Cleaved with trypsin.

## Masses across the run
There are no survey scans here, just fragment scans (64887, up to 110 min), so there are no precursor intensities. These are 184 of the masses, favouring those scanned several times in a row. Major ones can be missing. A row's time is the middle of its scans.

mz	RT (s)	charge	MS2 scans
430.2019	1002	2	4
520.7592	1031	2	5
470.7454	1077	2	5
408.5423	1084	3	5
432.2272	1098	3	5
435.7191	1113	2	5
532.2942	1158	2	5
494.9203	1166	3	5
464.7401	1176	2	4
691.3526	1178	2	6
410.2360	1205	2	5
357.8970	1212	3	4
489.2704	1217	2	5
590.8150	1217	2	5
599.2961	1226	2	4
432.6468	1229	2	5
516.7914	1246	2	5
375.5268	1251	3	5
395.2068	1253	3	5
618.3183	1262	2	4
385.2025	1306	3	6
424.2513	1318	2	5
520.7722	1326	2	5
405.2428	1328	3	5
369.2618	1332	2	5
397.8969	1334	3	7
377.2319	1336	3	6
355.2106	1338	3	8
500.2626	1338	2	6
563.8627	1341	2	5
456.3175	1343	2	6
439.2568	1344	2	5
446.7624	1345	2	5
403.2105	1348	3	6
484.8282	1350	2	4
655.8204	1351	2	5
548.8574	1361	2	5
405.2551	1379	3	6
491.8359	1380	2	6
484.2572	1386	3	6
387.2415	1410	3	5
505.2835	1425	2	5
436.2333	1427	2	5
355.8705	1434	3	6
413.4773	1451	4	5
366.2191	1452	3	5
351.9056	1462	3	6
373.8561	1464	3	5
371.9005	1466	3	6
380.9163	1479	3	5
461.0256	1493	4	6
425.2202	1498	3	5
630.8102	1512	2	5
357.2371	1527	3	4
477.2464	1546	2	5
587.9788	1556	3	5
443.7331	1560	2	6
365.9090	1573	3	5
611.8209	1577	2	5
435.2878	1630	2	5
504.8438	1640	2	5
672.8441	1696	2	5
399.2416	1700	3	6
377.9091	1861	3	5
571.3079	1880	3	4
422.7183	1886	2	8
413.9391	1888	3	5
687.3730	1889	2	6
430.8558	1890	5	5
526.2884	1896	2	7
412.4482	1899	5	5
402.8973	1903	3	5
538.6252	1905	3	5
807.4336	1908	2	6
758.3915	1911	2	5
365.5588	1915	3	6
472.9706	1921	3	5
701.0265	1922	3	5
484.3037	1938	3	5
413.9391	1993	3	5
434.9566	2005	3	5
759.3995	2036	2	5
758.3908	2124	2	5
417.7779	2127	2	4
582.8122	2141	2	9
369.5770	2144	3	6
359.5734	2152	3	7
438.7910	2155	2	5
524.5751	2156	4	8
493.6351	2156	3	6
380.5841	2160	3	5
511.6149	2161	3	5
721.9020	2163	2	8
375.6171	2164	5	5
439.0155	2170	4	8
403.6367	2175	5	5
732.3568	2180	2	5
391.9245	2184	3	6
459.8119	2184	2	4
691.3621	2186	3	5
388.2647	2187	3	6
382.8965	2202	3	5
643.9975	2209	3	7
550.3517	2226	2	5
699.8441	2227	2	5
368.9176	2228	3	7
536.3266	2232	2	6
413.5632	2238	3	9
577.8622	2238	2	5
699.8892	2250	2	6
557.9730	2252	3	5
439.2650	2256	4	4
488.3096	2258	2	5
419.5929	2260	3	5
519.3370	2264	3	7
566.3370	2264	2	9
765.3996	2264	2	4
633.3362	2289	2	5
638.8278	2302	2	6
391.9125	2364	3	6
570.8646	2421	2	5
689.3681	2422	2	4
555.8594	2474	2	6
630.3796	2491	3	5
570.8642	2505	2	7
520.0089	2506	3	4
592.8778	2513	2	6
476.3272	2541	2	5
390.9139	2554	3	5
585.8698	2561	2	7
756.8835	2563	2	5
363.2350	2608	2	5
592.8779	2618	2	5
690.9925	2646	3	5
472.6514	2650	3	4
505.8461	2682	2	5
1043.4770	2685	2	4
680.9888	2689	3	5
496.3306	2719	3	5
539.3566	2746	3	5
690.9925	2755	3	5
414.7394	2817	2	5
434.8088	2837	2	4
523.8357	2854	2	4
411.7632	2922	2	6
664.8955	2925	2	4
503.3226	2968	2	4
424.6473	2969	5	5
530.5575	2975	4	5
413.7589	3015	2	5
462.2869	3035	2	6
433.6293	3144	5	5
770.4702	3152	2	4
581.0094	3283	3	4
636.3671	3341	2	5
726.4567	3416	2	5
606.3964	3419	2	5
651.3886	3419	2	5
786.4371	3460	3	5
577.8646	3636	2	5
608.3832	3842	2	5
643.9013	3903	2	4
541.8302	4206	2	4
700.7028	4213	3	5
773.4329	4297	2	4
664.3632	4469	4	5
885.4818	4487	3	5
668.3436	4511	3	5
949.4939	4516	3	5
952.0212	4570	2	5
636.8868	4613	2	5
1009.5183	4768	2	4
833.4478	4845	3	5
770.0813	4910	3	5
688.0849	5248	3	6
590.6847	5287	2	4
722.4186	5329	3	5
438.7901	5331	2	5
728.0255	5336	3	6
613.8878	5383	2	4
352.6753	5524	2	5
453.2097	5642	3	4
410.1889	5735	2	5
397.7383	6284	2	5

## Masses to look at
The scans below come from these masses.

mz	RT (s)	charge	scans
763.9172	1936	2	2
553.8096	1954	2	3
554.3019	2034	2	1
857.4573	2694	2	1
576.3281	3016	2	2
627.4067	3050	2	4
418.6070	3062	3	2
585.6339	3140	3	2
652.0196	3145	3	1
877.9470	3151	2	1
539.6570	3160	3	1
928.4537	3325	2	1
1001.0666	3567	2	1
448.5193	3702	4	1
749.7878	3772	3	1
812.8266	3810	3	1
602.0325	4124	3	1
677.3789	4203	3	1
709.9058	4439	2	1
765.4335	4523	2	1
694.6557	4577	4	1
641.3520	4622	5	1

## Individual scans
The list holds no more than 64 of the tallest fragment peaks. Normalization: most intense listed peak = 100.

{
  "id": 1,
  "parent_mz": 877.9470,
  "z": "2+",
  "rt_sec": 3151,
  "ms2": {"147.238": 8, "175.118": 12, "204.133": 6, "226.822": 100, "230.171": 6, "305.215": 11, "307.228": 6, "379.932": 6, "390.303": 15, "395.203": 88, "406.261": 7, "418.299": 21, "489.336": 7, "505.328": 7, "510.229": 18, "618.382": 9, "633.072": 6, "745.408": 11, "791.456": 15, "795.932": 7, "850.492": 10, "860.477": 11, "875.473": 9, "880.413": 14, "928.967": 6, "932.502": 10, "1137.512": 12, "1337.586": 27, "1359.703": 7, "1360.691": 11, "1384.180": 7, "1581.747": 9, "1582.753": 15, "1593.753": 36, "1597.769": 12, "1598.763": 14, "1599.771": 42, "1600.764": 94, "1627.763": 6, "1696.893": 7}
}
Possible identities: {"[TMTpro]-IAEQEGIAEDGYR": "99%"}
Matched peaks: 175.12 y1, 305.22 cleaved tag, 390.30 a1, 395.20 y3, 418.30 b1, 489.34 b2, 510.23 y4, 618.38 b3, 875.47 b5, 880.41 y8, 932.50 b6, 1137.51 y10, 1337.59 y12, 1360.69 b10

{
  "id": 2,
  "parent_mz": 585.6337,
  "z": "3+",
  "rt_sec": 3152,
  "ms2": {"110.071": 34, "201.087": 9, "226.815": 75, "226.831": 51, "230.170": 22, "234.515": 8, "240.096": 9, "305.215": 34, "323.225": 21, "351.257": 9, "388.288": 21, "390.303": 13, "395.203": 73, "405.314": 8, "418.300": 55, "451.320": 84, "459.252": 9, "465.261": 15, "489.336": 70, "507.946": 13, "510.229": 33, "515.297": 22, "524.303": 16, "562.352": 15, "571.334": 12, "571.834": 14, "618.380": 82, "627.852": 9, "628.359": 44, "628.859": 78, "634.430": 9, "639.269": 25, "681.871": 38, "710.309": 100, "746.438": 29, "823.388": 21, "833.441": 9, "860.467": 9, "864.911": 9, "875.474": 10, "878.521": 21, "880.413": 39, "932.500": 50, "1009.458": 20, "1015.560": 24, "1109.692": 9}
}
The same neutral mass as scan 1, at another charge and at about the same time. Recurring here: that scan's b1, b2, b3, b5, b6, y3, y4 and y8.
Possible identities: {"[TMTpro]-IAEQEGIAEDGYR": "99%"}
Matched peaks: 201.09 internal AE, 305.22 cleaved tag, 390.30 a1, 395.20 y3, 418.30 b1, 489.34 b2, 510.23 y4, 618.38 b3, 639.27 y5, 710.31 y6, 746.44 b4, 823.39 y7, 875.47 b5, 880.41 y8, 932.50 b6, 1009.46 y9

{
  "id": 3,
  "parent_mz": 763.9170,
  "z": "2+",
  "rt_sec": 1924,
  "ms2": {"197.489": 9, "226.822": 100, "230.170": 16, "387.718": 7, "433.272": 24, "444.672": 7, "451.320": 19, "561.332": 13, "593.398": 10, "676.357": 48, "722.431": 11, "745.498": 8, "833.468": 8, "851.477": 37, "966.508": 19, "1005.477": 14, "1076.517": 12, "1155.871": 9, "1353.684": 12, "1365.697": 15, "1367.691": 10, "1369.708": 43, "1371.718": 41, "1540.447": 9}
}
Possible identities: {"[TMTpro]-QQN[Deamidated]EEAAK[TMTpro]": "99%"}
Matched peaks: 433.27 b1, 451.32 y1, 561.33 b2, 593.40 y3, 676.36 b3, 722.43 y4, 833.47 y5-H2O, 851.48 y5, 966.51 y6, 1005.48 b6, 1076.52 b7

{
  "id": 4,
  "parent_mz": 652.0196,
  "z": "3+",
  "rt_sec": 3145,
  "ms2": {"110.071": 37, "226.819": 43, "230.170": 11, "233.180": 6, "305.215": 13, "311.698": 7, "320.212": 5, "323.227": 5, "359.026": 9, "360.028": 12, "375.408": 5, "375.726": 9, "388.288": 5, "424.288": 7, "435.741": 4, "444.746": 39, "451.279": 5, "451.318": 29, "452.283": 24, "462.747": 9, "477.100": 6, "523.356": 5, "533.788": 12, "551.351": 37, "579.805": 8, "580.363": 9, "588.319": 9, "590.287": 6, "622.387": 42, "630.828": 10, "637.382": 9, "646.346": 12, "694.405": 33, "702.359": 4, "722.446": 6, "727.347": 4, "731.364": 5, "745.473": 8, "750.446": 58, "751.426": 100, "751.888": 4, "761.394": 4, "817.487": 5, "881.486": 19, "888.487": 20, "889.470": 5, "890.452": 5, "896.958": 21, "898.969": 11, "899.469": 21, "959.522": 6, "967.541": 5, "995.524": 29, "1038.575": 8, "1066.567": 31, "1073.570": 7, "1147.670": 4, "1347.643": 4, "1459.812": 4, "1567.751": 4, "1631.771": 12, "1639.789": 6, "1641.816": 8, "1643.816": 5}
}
Possible identities: {"[TMTpro]-FVAQMNAHGGGEK[TMTpro]": "99%"}
Matched peaks: 110.07 Imm-H, 305.22 cleaved tag, 424.29 a1, 435.74 y6-H2O++, 444.75 y6++, 451.32 y1, 452.28 b1, 523.36 a2, 551.35 b2, 580.36 y2, 622.39 b3, 630.83 b9++, 637.38 y3, 646.35 prec-NH3+++, 694.41 y4, 702.36 y11++, 722.45 a4, 750.45 b4, 751.43 y5, 751.89 y12++, 881.49 b5, 888.49 y6, 959.52 y7, 967.54 a6, 995.52 b6, 1038.58 a7, 1066.57 b7, 1073.57 y8

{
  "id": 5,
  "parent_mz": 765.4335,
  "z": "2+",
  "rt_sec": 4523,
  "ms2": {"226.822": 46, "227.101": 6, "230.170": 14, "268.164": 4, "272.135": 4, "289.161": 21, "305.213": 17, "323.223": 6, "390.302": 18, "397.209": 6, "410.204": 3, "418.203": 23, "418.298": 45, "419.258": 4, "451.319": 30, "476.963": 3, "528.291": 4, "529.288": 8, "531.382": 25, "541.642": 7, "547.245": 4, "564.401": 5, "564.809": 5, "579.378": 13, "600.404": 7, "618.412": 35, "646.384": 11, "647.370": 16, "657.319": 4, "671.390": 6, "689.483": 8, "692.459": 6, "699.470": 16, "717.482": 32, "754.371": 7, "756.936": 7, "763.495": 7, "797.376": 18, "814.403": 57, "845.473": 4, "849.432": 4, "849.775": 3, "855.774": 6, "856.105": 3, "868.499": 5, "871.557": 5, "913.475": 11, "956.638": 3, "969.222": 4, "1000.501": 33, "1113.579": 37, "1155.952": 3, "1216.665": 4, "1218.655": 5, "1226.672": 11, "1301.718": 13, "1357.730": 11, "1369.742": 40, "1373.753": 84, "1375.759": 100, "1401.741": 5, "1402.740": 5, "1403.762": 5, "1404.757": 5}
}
Possible identities: no peptide assigned

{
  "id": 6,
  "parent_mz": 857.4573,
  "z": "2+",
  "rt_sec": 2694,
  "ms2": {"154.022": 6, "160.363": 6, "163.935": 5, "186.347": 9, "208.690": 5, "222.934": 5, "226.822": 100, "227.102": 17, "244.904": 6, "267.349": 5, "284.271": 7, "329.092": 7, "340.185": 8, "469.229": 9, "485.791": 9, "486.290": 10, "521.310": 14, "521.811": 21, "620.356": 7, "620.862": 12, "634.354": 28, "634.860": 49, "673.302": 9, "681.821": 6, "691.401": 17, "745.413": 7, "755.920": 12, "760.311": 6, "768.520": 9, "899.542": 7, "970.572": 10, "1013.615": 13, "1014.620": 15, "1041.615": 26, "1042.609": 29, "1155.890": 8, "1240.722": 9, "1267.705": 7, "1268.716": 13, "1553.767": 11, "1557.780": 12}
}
Possible identities: {"[TMTpro]-RAQAPAAAPEIEGE": "55%"}
Matched peaks: 485.79 b7++, 486.29 b7++ isotope, 521.31 b8++, 634.35 b10++, 673.30 y6, 899.54 b6, 970.57 b7, 1013.62 a8, 1014.62 a8 isotope, 1041.62 b8, 1042.61 b8 isotope, 1267.71 b10

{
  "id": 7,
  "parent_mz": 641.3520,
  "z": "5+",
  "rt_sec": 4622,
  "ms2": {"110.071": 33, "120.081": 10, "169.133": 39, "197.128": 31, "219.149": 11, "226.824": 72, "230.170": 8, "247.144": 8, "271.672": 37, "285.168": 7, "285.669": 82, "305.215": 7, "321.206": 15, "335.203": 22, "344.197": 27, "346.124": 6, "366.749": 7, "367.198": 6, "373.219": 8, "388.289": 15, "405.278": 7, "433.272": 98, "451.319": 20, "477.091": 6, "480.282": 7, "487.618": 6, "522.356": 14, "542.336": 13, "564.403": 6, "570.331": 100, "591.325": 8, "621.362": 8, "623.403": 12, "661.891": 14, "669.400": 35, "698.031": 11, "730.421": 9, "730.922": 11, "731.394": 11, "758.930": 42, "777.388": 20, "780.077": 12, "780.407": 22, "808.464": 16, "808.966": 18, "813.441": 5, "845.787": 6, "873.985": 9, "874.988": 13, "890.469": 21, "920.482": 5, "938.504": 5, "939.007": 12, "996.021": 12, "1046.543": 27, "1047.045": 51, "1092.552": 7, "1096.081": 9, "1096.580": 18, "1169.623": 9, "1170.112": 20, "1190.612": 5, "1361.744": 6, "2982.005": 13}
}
Possible identities: {"[TMTpro]-QHVPVFVTDEMVGHK[TMTpro]LGEFAPTR": "99%"}
Matched peaks: 110.07 Imm-H, 120.08 Imm-F, 169.13 internal VP-CO, 197.13 internal VP, 219.15 internal VF-CO, 247.14 internal VF, 285.67 b2++, 305.22 cleaved tag, 335.20 b3++, 344.20 internal PVF, 346.12 internal TDE, 373.22 y3, 405.28 a1, 433.27 b1, 542.34 a2, 570.33 b2, 591.33 y5, 661.89 y9++, 669.40 b3, 698.03 y16+++, 730.42 y10++, 730.92 y10++ isotope, 758.93 y11++, 777.39 y7, 780.08 y18+++, 780.41 y18+++ isotope, 808.46 y12++, 808.97 y12++ isotope, 873.99 y13++, 890.47 y8, 938.50 y14++, 996.02 y15++, 1046.54 y16++, 1047.05 y16++ isotope, 1096.08 y17++, 1096.58 y17++ isotope

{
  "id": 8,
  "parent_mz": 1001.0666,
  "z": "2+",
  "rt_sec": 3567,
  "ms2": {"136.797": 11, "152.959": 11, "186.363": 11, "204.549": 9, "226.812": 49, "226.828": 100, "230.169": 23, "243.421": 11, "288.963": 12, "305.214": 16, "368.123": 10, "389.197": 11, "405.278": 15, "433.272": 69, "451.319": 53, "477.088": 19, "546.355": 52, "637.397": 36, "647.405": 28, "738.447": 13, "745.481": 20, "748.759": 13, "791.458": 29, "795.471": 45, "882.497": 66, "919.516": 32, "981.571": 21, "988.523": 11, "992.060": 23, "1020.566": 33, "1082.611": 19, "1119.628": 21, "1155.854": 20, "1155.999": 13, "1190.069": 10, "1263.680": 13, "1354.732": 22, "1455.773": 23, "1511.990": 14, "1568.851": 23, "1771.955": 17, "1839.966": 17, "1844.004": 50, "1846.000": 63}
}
Possible identities: {"[TMTpro]-QITGSQTVSGTWK[TMTpro]": "99%"}
Matched peaks: 305.21 cleaved tag, 405.28 a1, 433.27 b1, 451.32 y1, 546.36 b2, 637.40 y2, 647.41 b3, 738.45 y3, 791.46 b5, 795.47 y4, 882.50 y5, 919.52 b6, 981.57 y6, 992.06 prec-H2O++, 1020.57 b7, 1082.61 y7, 1119.63 b8, 1263.68 b10, 1354.73 y10, 1455.77 y11, 1568.85 y12

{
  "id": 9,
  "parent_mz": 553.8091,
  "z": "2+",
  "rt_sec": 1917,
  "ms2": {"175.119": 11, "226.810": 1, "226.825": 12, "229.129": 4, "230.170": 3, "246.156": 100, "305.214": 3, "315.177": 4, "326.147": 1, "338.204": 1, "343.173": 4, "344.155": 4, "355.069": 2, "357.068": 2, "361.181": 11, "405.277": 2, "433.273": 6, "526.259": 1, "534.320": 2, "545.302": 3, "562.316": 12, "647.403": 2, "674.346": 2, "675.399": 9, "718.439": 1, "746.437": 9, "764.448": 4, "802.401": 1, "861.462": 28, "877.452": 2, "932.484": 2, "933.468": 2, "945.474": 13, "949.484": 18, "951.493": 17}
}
Possible identities: {"[TMTpro]-QELAN[Deamidated]AR": "99%"}
Matched peaks: 175.12 y1, 229.13 y2-NH3, 246.16 y2, 305.21 cleaved tag, 343.17 y3-H2O, 344.16 y3-NH3, 361.18 y3, 405.28 a1, 433.27 b1, 534.32 a2, 545.30 y5, 562.32 b2, 647.40 a3, 674.35 y6, 675.40 b3, 718.44 a4, 746.44 b4, 861.46 b5

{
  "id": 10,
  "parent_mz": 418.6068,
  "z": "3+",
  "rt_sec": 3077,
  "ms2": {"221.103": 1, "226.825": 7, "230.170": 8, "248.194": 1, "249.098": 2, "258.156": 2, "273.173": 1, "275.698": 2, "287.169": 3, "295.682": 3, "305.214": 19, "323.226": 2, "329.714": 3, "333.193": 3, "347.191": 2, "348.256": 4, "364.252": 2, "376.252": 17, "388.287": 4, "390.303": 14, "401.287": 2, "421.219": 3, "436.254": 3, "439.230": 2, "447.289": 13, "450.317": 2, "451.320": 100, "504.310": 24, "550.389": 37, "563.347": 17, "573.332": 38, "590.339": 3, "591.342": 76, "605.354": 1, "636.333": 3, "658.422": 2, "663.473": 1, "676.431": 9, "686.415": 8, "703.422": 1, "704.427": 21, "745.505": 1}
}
Possible identities: {"[TMTpro]-AAGSLVK[TMTpro]": "99%"}
Matched peaks: 275.70 y2++, 305.21 cleaved tag, 348.26 a1, 376.25 b1, 447.29 b2, 451.32 y1, 504.31 b3, 550.39 y2, 563.35 a4, 573.33 b4-H2O, 591.34 b4, 663.47 y3, 676.43 a5, 686.42 b5-H2O, 704.43 b5

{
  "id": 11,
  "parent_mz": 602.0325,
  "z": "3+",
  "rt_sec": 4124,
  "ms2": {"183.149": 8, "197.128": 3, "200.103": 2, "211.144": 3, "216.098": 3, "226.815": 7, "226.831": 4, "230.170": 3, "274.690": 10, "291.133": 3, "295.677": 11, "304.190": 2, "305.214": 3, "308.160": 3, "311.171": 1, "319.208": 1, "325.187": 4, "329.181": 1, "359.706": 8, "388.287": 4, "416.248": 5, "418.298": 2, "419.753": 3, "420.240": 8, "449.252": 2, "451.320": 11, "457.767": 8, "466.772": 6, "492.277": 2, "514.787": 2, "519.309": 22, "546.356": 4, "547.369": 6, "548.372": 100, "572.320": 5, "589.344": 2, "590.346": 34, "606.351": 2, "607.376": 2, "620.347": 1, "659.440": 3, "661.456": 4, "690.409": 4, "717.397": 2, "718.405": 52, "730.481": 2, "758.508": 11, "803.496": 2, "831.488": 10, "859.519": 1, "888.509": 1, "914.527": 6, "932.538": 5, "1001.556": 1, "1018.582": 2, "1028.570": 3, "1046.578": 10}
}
Possible identities: {"[TMTpro]-DVAQLTNPLPK[TMTpro]": "99%"}
Matched peaks: 183.15 internal PL-CO, 200.10 internal AQ, 211.14 internal PL, 216.10 internal TN, 274.69 y2++, 305.21 cleaved tag, 311.17 internal LTN-H2O, 325.19 internal NPL, 329.18 internal LTN, 420.24 b1, 451.32 y1, 519.31 b2, 548.37 y2, 590.35 b3, 661.46 y3, 690.41 a4, 718.41 b4, 758.51 y4, 803.50 a5, 831.49 b5, 914.53 b6-H2O, 932.54 b6, 1018.58 a7, 1028.57 b7-H2O, 1046.58 b7

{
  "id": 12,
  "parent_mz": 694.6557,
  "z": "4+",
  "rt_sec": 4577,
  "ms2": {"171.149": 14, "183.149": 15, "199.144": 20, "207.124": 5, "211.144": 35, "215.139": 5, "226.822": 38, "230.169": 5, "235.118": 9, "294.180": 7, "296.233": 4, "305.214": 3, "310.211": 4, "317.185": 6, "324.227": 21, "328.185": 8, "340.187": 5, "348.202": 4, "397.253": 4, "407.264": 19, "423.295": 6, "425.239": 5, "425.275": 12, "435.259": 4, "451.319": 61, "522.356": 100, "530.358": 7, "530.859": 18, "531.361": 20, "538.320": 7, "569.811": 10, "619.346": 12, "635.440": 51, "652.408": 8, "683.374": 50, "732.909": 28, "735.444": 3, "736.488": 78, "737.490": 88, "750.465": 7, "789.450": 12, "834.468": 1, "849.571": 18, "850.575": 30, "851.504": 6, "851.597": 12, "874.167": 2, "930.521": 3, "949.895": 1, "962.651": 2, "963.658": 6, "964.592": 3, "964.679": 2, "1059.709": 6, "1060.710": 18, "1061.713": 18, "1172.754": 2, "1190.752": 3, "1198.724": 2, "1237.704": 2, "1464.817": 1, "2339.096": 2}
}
Possible identities: {"[TMTpro]-RGDYLGATVQVIPHITN[Deamidated]AIK[TMTpro]": "95%"}
Matched peaks: 305.21 cleaved tag, 310.21 internal VIP, 317.19 b3++, 348.20 internal IPH, 451.32 y1, 569.81 b8++, 619.35 b9++, 635.44 y3, 683.37 b10++, 732.91 b11++, 750.47 y4, 789.45 b12++, 964.59 y6, 1464.82 b11

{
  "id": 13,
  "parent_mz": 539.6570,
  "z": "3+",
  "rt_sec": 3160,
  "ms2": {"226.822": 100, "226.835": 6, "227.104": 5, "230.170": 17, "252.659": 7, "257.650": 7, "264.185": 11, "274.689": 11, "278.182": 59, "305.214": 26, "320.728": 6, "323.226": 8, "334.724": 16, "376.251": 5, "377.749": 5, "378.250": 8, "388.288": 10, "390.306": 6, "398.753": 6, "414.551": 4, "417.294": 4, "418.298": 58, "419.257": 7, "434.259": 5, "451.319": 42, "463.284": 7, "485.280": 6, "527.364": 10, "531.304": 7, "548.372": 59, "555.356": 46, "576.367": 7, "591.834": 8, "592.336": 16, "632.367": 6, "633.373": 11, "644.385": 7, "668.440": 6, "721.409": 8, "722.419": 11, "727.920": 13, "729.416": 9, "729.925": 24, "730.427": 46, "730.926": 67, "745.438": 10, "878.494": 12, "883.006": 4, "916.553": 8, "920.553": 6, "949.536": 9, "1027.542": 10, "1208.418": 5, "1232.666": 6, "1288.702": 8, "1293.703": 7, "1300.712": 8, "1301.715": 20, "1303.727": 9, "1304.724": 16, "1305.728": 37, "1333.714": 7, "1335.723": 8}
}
Possible identities: {"[TMTpro]-IHLAGDGTPK[TMTpro]": "99%"}
Matched peaks: 274.69 y2++, 278.18 b2++, 305.21 cleaved tag, 334.72 b3++, 390.31 a1, 398.75 b5++, 418.30 b1, 451.32 y1, 527.36 a2, 548.37 y2, 555.36 b2, 668.44 b3, 878.49 y6

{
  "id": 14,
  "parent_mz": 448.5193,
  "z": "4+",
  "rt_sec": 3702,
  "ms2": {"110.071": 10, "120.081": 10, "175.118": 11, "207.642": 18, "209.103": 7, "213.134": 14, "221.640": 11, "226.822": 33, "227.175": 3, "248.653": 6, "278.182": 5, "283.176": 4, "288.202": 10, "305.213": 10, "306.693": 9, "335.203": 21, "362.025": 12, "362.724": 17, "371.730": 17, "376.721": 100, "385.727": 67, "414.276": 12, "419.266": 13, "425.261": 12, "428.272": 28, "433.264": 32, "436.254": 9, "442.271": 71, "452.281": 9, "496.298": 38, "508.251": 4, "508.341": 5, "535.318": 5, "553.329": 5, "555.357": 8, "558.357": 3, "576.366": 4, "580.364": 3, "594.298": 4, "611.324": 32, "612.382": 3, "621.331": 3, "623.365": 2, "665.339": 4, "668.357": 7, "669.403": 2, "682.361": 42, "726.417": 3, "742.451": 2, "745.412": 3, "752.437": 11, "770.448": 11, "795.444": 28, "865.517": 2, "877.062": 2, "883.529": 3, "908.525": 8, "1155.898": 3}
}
Possible identities: {"[TMTpro]-HLGGTIILADAHIR": "99%"}
Matched peaks: 110.07 Imm-H, 175.12 y1, 209.10 internal AH, 213.13 y3++, 221.64 b1++, 227.18 internal II, 248.65 y4++, 278.18 b2++, 288.20 y2, 305.21 cleaved tag, 306.69 b3++, 335.20 b4++, 376.72 b5-H2O++, 385.73 b5++, 414.28 a1, 425.26 y3, 433.26 b6-H2O++, 442.27 b1, 496.30 y4, 555.36 b2, 594.30 y5-NH3, 611.32 y5, 612.38 b3, 665.34 y6-NH3, 669.40 b4, 682.36 y6, 742.45 a5, 752.44 b12++, 770.45 b5, 795.44 y7, 865.52 b6-H2O, 883.53 b6, 908.53 y8

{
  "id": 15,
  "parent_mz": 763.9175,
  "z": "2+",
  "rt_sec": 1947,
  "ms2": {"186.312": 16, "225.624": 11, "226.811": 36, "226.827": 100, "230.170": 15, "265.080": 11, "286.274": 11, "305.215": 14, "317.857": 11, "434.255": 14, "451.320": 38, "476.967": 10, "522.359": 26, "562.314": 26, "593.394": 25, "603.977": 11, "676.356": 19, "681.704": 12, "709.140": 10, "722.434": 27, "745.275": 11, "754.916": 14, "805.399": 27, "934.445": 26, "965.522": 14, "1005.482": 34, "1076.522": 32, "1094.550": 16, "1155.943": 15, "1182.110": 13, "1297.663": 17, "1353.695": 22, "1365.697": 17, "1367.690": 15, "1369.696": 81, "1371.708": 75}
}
Same precursor as scan 3 and at about the same time. A modification may sit on another residue here, which would move the fragments between the two sites. The peaks in common include scan 3's b3, b6, b7, y1, y3 and y4.
Possible identities: {"[TMTpro]-Q[Deamidated]QNEEAAK[TMTpro]": "95%"}
Matched peaks: 305.22 cleaved tag, 434.26 b1, 451.32 y1, 522.36 y2, 562.31 b2, 593.39 y3, 676.36 b3, 722.43 y4, 754.92 prec-H2O++, 805.40 b4, 934.45 b5, 965.52 y6, 1005.48 b6, 1076.52 b7

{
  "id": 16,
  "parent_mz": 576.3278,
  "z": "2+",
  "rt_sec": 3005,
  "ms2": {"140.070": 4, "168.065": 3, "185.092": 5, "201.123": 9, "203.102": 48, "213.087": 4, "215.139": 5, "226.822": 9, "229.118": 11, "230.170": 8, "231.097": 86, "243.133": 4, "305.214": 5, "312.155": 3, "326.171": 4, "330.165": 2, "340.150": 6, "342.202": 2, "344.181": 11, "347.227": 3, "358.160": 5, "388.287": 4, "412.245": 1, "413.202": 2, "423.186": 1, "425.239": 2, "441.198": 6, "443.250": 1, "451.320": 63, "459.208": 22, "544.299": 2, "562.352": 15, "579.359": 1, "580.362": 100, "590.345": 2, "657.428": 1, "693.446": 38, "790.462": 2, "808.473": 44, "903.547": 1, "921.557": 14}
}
Possible identities: {"TELDIEK[TMTpro]": "99%"}
Matched peaks: 201.12 internal LD-CO, 203.10 a2, 213.09 b2-H2O, 215.14 internal EL-CO, 229.12 internal LD, 231.10 b2, 243.13 internal EL, 305.21 cleaved tag, 326.17 b3-H2O, 340.15 internal ELD-H2O, 342.20 internal LDI, 344.18 b3, 358.16 internal ELD, 441.20 b4-H2O, 451.32 y1, 459.21 b4, 562.35 y2-H2O, 580.36 y2, 693.45 y3, 790.46 y4-H2O, 808.47 y4, 903.55 y5-H2O, 921.56 y5

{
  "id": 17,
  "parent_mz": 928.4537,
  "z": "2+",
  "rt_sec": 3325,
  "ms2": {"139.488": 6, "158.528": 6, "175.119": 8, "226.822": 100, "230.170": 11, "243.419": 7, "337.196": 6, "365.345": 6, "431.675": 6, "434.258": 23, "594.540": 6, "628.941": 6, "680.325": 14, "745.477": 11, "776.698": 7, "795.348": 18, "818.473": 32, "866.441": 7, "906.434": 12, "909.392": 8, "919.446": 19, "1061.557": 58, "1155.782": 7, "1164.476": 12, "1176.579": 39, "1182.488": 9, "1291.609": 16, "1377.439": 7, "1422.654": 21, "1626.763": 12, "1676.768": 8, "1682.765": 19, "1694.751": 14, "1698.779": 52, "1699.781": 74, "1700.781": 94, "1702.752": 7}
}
Possible identities: {"[TMTpro]-EMDDNEGSLTLATR": "99%"}
Matched peaks: 175.12 y1, 434.26 b1, 680.33 b3, 795.35 b4, 818.47 y8, 909.39 b5, 919.45 prec-H2O++, 1061.56 y10, 1164.48 b8-H2O, 1176.58 y11, 1182.49 b8, 1291.61 y12, 1422.65 y13

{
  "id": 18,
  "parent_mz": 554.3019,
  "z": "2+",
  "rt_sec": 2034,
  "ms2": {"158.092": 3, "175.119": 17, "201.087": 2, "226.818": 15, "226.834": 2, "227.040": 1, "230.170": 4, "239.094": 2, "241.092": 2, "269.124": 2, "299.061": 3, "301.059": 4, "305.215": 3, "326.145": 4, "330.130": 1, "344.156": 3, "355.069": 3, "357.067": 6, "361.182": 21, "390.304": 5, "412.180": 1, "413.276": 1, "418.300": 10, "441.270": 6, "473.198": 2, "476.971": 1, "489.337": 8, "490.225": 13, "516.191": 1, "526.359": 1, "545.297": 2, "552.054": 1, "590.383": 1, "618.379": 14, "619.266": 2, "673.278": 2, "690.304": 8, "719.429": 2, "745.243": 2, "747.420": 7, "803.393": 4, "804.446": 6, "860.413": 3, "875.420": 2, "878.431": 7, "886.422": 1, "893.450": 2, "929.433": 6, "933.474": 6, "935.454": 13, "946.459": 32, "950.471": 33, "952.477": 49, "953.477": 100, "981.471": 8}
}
Possible identities: {"[TMTpro]-IAEEGQ[Deamidated]R": "95%"}
Matched peaks: 158.09 y1-NH3, 175.12 y1, 305.22 cleaved tag, 330.13 internal AEE, 344.16 y3-NH3, 361.18 y3, 390.30 a1, 418.30 b1, 473.20 y4-NH3, 489.34 b2, 490.23 y4, 545.30 prec-H2O++, 590.38 a3, 618.38 b3, 619.27 y5, 673.28 y6-NH3, 690.30 y6, 719.43 a4, 747.42 b4, 804.45 b5, 933.47 b6

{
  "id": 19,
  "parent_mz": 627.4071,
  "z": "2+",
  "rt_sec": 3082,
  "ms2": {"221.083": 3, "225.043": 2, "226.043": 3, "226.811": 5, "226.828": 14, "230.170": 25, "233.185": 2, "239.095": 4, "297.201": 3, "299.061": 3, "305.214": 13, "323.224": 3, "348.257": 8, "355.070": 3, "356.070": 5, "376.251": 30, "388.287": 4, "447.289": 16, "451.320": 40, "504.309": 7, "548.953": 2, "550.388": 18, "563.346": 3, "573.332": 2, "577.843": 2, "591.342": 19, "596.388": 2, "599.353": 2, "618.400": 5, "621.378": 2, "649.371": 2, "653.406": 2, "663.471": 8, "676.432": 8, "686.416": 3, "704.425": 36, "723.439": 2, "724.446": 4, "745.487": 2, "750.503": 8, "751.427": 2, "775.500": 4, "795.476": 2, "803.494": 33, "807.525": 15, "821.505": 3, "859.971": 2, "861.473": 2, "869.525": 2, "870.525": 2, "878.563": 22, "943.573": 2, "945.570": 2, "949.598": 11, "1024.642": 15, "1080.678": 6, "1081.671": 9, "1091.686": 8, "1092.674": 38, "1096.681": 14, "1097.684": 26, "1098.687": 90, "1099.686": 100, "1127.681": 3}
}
The same neutral mass as scan 10, in a different charge state and at about the same time. The peaks in common include scan 10's b1, b2, b3, b4, b5, y1, y2 and y3.
Possible identities: {"[TMTpro]-AAGSLVK[TMTpro]": "99%"}
Matched peaks: 305.21 cleaved tag, 348.26 a1, 376.25 b1, 447.29 b2, 451.32 y1, 504.31 b3, 550.39 y2, 563.35 a4, 573.33 b4-H2O, 591.34 b4, 618.40 prec-H2O++, 663.47 y3, 676.43 a5, 686.42 b5-H2O, 704.43 b5, 750.50 y4, 775.50 a6, 803.49 b6, 807.53 y5, 878.56 y6

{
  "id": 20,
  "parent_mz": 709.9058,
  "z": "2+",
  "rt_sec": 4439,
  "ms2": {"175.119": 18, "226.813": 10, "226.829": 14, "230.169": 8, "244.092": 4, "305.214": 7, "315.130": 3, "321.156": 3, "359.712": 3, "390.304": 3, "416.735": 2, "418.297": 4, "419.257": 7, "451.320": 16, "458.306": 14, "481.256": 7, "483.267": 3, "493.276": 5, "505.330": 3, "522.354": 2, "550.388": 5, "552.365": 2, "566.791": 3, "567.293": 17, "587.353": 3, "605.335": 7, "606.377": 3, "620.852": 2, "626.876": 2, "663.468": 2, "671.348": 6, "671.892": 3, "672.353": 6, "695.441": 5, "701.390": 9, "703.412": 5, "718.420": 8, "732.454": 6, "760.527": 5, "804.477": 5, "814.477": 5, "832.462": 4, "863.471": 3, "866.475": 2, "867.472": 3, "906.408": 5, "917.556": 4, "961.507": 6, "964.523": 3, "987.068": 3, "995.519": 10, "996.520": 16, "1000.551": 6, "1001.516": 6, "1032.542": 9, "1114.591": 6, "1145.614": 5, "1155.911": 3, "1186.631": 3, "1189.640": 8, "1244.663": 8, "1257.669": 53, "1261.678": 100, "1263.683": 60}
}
Possible identities: {"[TMTpro]-NWINEALVR": "99%"}
Matched peaks: 175.12 y1, 305.21 cleaved tag, 419.26 b1, 458.31 y4, 587.35 y5, 605.34 b2, 701.39 y6, 718.42 b3, 814.48 y7, 832.46 b4, 961.51 b5, 1000.55 y8, 1032.54 b6

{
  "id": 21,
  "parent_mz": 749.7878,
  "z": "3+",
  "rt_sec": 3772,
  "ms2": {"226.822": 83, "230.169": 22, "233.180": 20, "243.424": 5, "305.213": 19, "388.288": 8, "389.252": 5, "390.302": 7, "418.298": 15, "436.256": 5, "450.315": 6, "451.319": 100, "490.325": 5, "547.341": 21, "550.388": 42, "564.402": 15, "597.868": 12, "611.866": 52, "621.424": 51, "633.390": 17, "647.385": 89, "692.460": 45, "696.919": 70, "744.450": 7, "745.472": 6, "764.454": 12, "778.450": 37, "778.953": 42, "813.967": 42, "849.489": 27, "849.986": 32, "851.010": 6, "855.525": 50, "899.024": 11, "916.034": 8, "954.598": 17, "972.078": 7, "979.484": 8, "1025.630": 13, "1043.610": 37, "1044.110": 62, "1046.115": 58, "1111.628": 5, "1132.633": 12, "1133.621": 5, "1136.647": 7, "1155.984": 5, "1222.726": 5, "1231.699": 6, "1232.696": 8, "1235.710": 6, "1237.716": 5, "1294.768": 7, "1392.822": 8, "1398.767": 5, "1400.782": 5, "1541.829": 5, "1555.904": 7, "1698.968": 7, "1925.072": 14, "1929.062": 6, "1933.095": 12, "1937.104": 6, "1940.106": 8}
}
Possible identities: {"[TMTpro]-LEK[TMTpro]NEAVYAAVK[TMTpro]": "99%"}
Matched peaks: 305.21 cleaved tag, 390.30 a1, 418.30 b1, 451.32 y1, 490.33 b3++, 547.34 b2, 550.39 y2, 611.87 b5++, 621.42 y3, 647.39 b6++, 692.46 y4, 696.92 b7++, 778.45 b8++, 778.95 b8++ isotope, 813.97 b9++, 849.49 b10++, 849.99 b10++ isotope, 851.01 y10++, 855.53 y5, 899.02 b11++, 954.60 y6, 1025.63 y7, 1222.73 b5, 1392.82 b7, 1555.90 b8

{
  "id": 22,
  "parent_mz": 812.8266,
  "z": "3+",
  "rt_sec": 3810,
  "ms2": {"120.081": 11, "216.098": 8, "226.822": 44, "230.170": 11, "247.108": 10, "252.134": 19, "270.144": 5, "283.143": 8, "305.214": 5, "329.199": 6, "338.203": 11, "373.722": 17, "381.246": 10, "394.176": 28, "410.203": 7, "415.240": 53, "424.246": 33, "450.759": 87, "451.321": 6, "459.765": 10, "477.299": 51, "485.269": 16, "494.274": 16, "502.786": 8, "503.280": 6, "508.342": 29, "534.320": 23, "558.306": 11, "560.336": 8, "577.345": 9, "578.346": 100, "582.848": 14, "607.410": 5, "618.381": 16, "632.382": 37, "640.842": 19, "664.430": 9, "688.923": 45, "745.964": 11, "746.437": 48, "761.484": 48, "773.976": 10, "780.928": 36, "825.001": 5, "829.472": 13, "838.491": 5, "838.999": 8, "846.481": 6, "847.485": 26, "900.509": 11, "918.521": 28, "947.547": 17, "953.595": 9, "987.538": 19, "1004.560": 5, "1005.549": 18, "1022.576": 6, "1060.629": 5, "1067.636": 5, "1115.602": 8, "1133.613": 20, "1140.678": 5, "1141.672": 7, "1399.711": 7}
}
Possible identities: {"[TMTpro]-TK[TMTpro]N[Deamidated]NPVLIGEPGVGK[TMTpro]": "98%"}
Matched peaks: 305.21 cleaved tag, 381.25 y5++, 451.32 y1, 477.30 b3++, 508.34 y2, 534.32 b4++, 582.85 b5++, 607.41 y3, 632.38 b6++, 664.43 y4, 688.92 b7++, 761.48 y5, 773.98 b9++, 838.49 b10++, 839.00 b10++ isotope, 947.55 y7, 953.60 b3, 1060.63 y8, 1067.64 b4

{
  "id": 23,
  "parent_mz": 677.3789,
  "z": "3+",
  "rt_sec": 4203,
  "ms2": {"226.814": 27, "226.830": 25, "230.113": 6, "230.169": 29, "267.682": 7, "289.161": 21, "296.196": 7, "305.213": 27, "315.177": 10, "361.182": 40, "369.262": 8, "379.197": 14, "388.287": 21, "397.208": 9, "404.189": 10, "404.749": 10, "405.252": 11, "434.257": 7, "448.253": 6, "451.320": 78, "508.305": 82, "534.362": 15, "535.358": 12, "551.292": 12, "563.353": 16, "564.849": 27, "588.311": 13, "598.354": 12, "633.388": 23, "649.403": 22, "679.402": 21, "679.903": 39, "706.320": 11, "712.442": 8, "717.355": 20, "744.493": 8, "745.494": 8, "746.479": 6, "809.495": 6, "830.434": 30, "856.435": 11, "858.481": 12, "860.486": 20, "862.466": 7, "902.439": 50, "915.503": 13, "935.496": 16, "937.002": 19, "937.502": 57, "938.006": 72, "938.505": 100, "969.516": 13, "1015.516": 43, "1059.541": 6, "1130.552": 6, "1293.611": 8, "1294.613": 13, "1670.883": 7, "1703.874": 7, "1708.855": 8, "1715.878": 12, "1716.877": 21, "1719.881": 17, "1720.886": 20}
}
Possible identities: unknown

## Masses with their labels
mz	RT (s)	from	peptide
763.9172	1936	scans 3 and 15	[TMTpro]-QQN[Deamidated]EEAAK[TMTpro]
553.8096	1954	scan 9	[TMTpro]-QELAN[Deamidated]AR
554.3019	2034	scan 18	[TMTpro]-IAEEGQ[Deamidated]R
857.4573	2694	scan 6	[TMTpro]-RAQAPAAAPEIEGE (uncertain)
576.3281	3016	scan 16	TELDIEK[TMTpro]
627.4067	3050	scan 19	[TMTpro]-AAGSLVK[TMTpro]
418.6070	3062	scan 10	[TMTpro]-AAGSLVK[TMTpro]
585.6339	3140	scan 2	[TMTpro]-IAEQEGIAEDGYR
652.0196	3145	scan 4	[TMTpro]-FVAQMNAHGGGEK[TMTpro]
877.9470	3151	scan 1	[TMTpro]-IAEQEGIAEDGYR
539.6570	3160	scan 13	[TMTpro]-IHLAGDGTPK[TMTpro]
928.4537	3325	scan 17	[TMTpro]-EMDDNEGSLTLATR
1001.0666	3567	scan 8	[TMTpro]-QITGSQTVSGTWK[TMTpro]
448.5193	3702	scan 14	[TMTpro]-HLGGTIILADAHIR
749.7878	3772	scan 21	[TMTpro]-LEK[TMTpro]NEAVYAAVK[TMTpro]
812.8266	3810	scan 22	[TMTpro]-TK[TMTpro]N[Deamidated]NPVLIGEPGVGK[TMTpro]
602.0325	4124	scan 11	[TMTpro]-DVAQLTNPLPK[TMTpro]
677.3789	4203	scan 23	unknown
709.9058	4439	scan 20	[TMTpro]-NWINEALVR
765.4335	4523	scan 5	unknown
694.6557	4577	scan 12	[TMTpro]-RGDYLGATVQVIPHITN[Deamidated]AIK[TMTpro]
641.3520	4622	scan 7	[TMTpro]-QHVPVFVTDEMVGHK[TMTpro]LGEFAPTR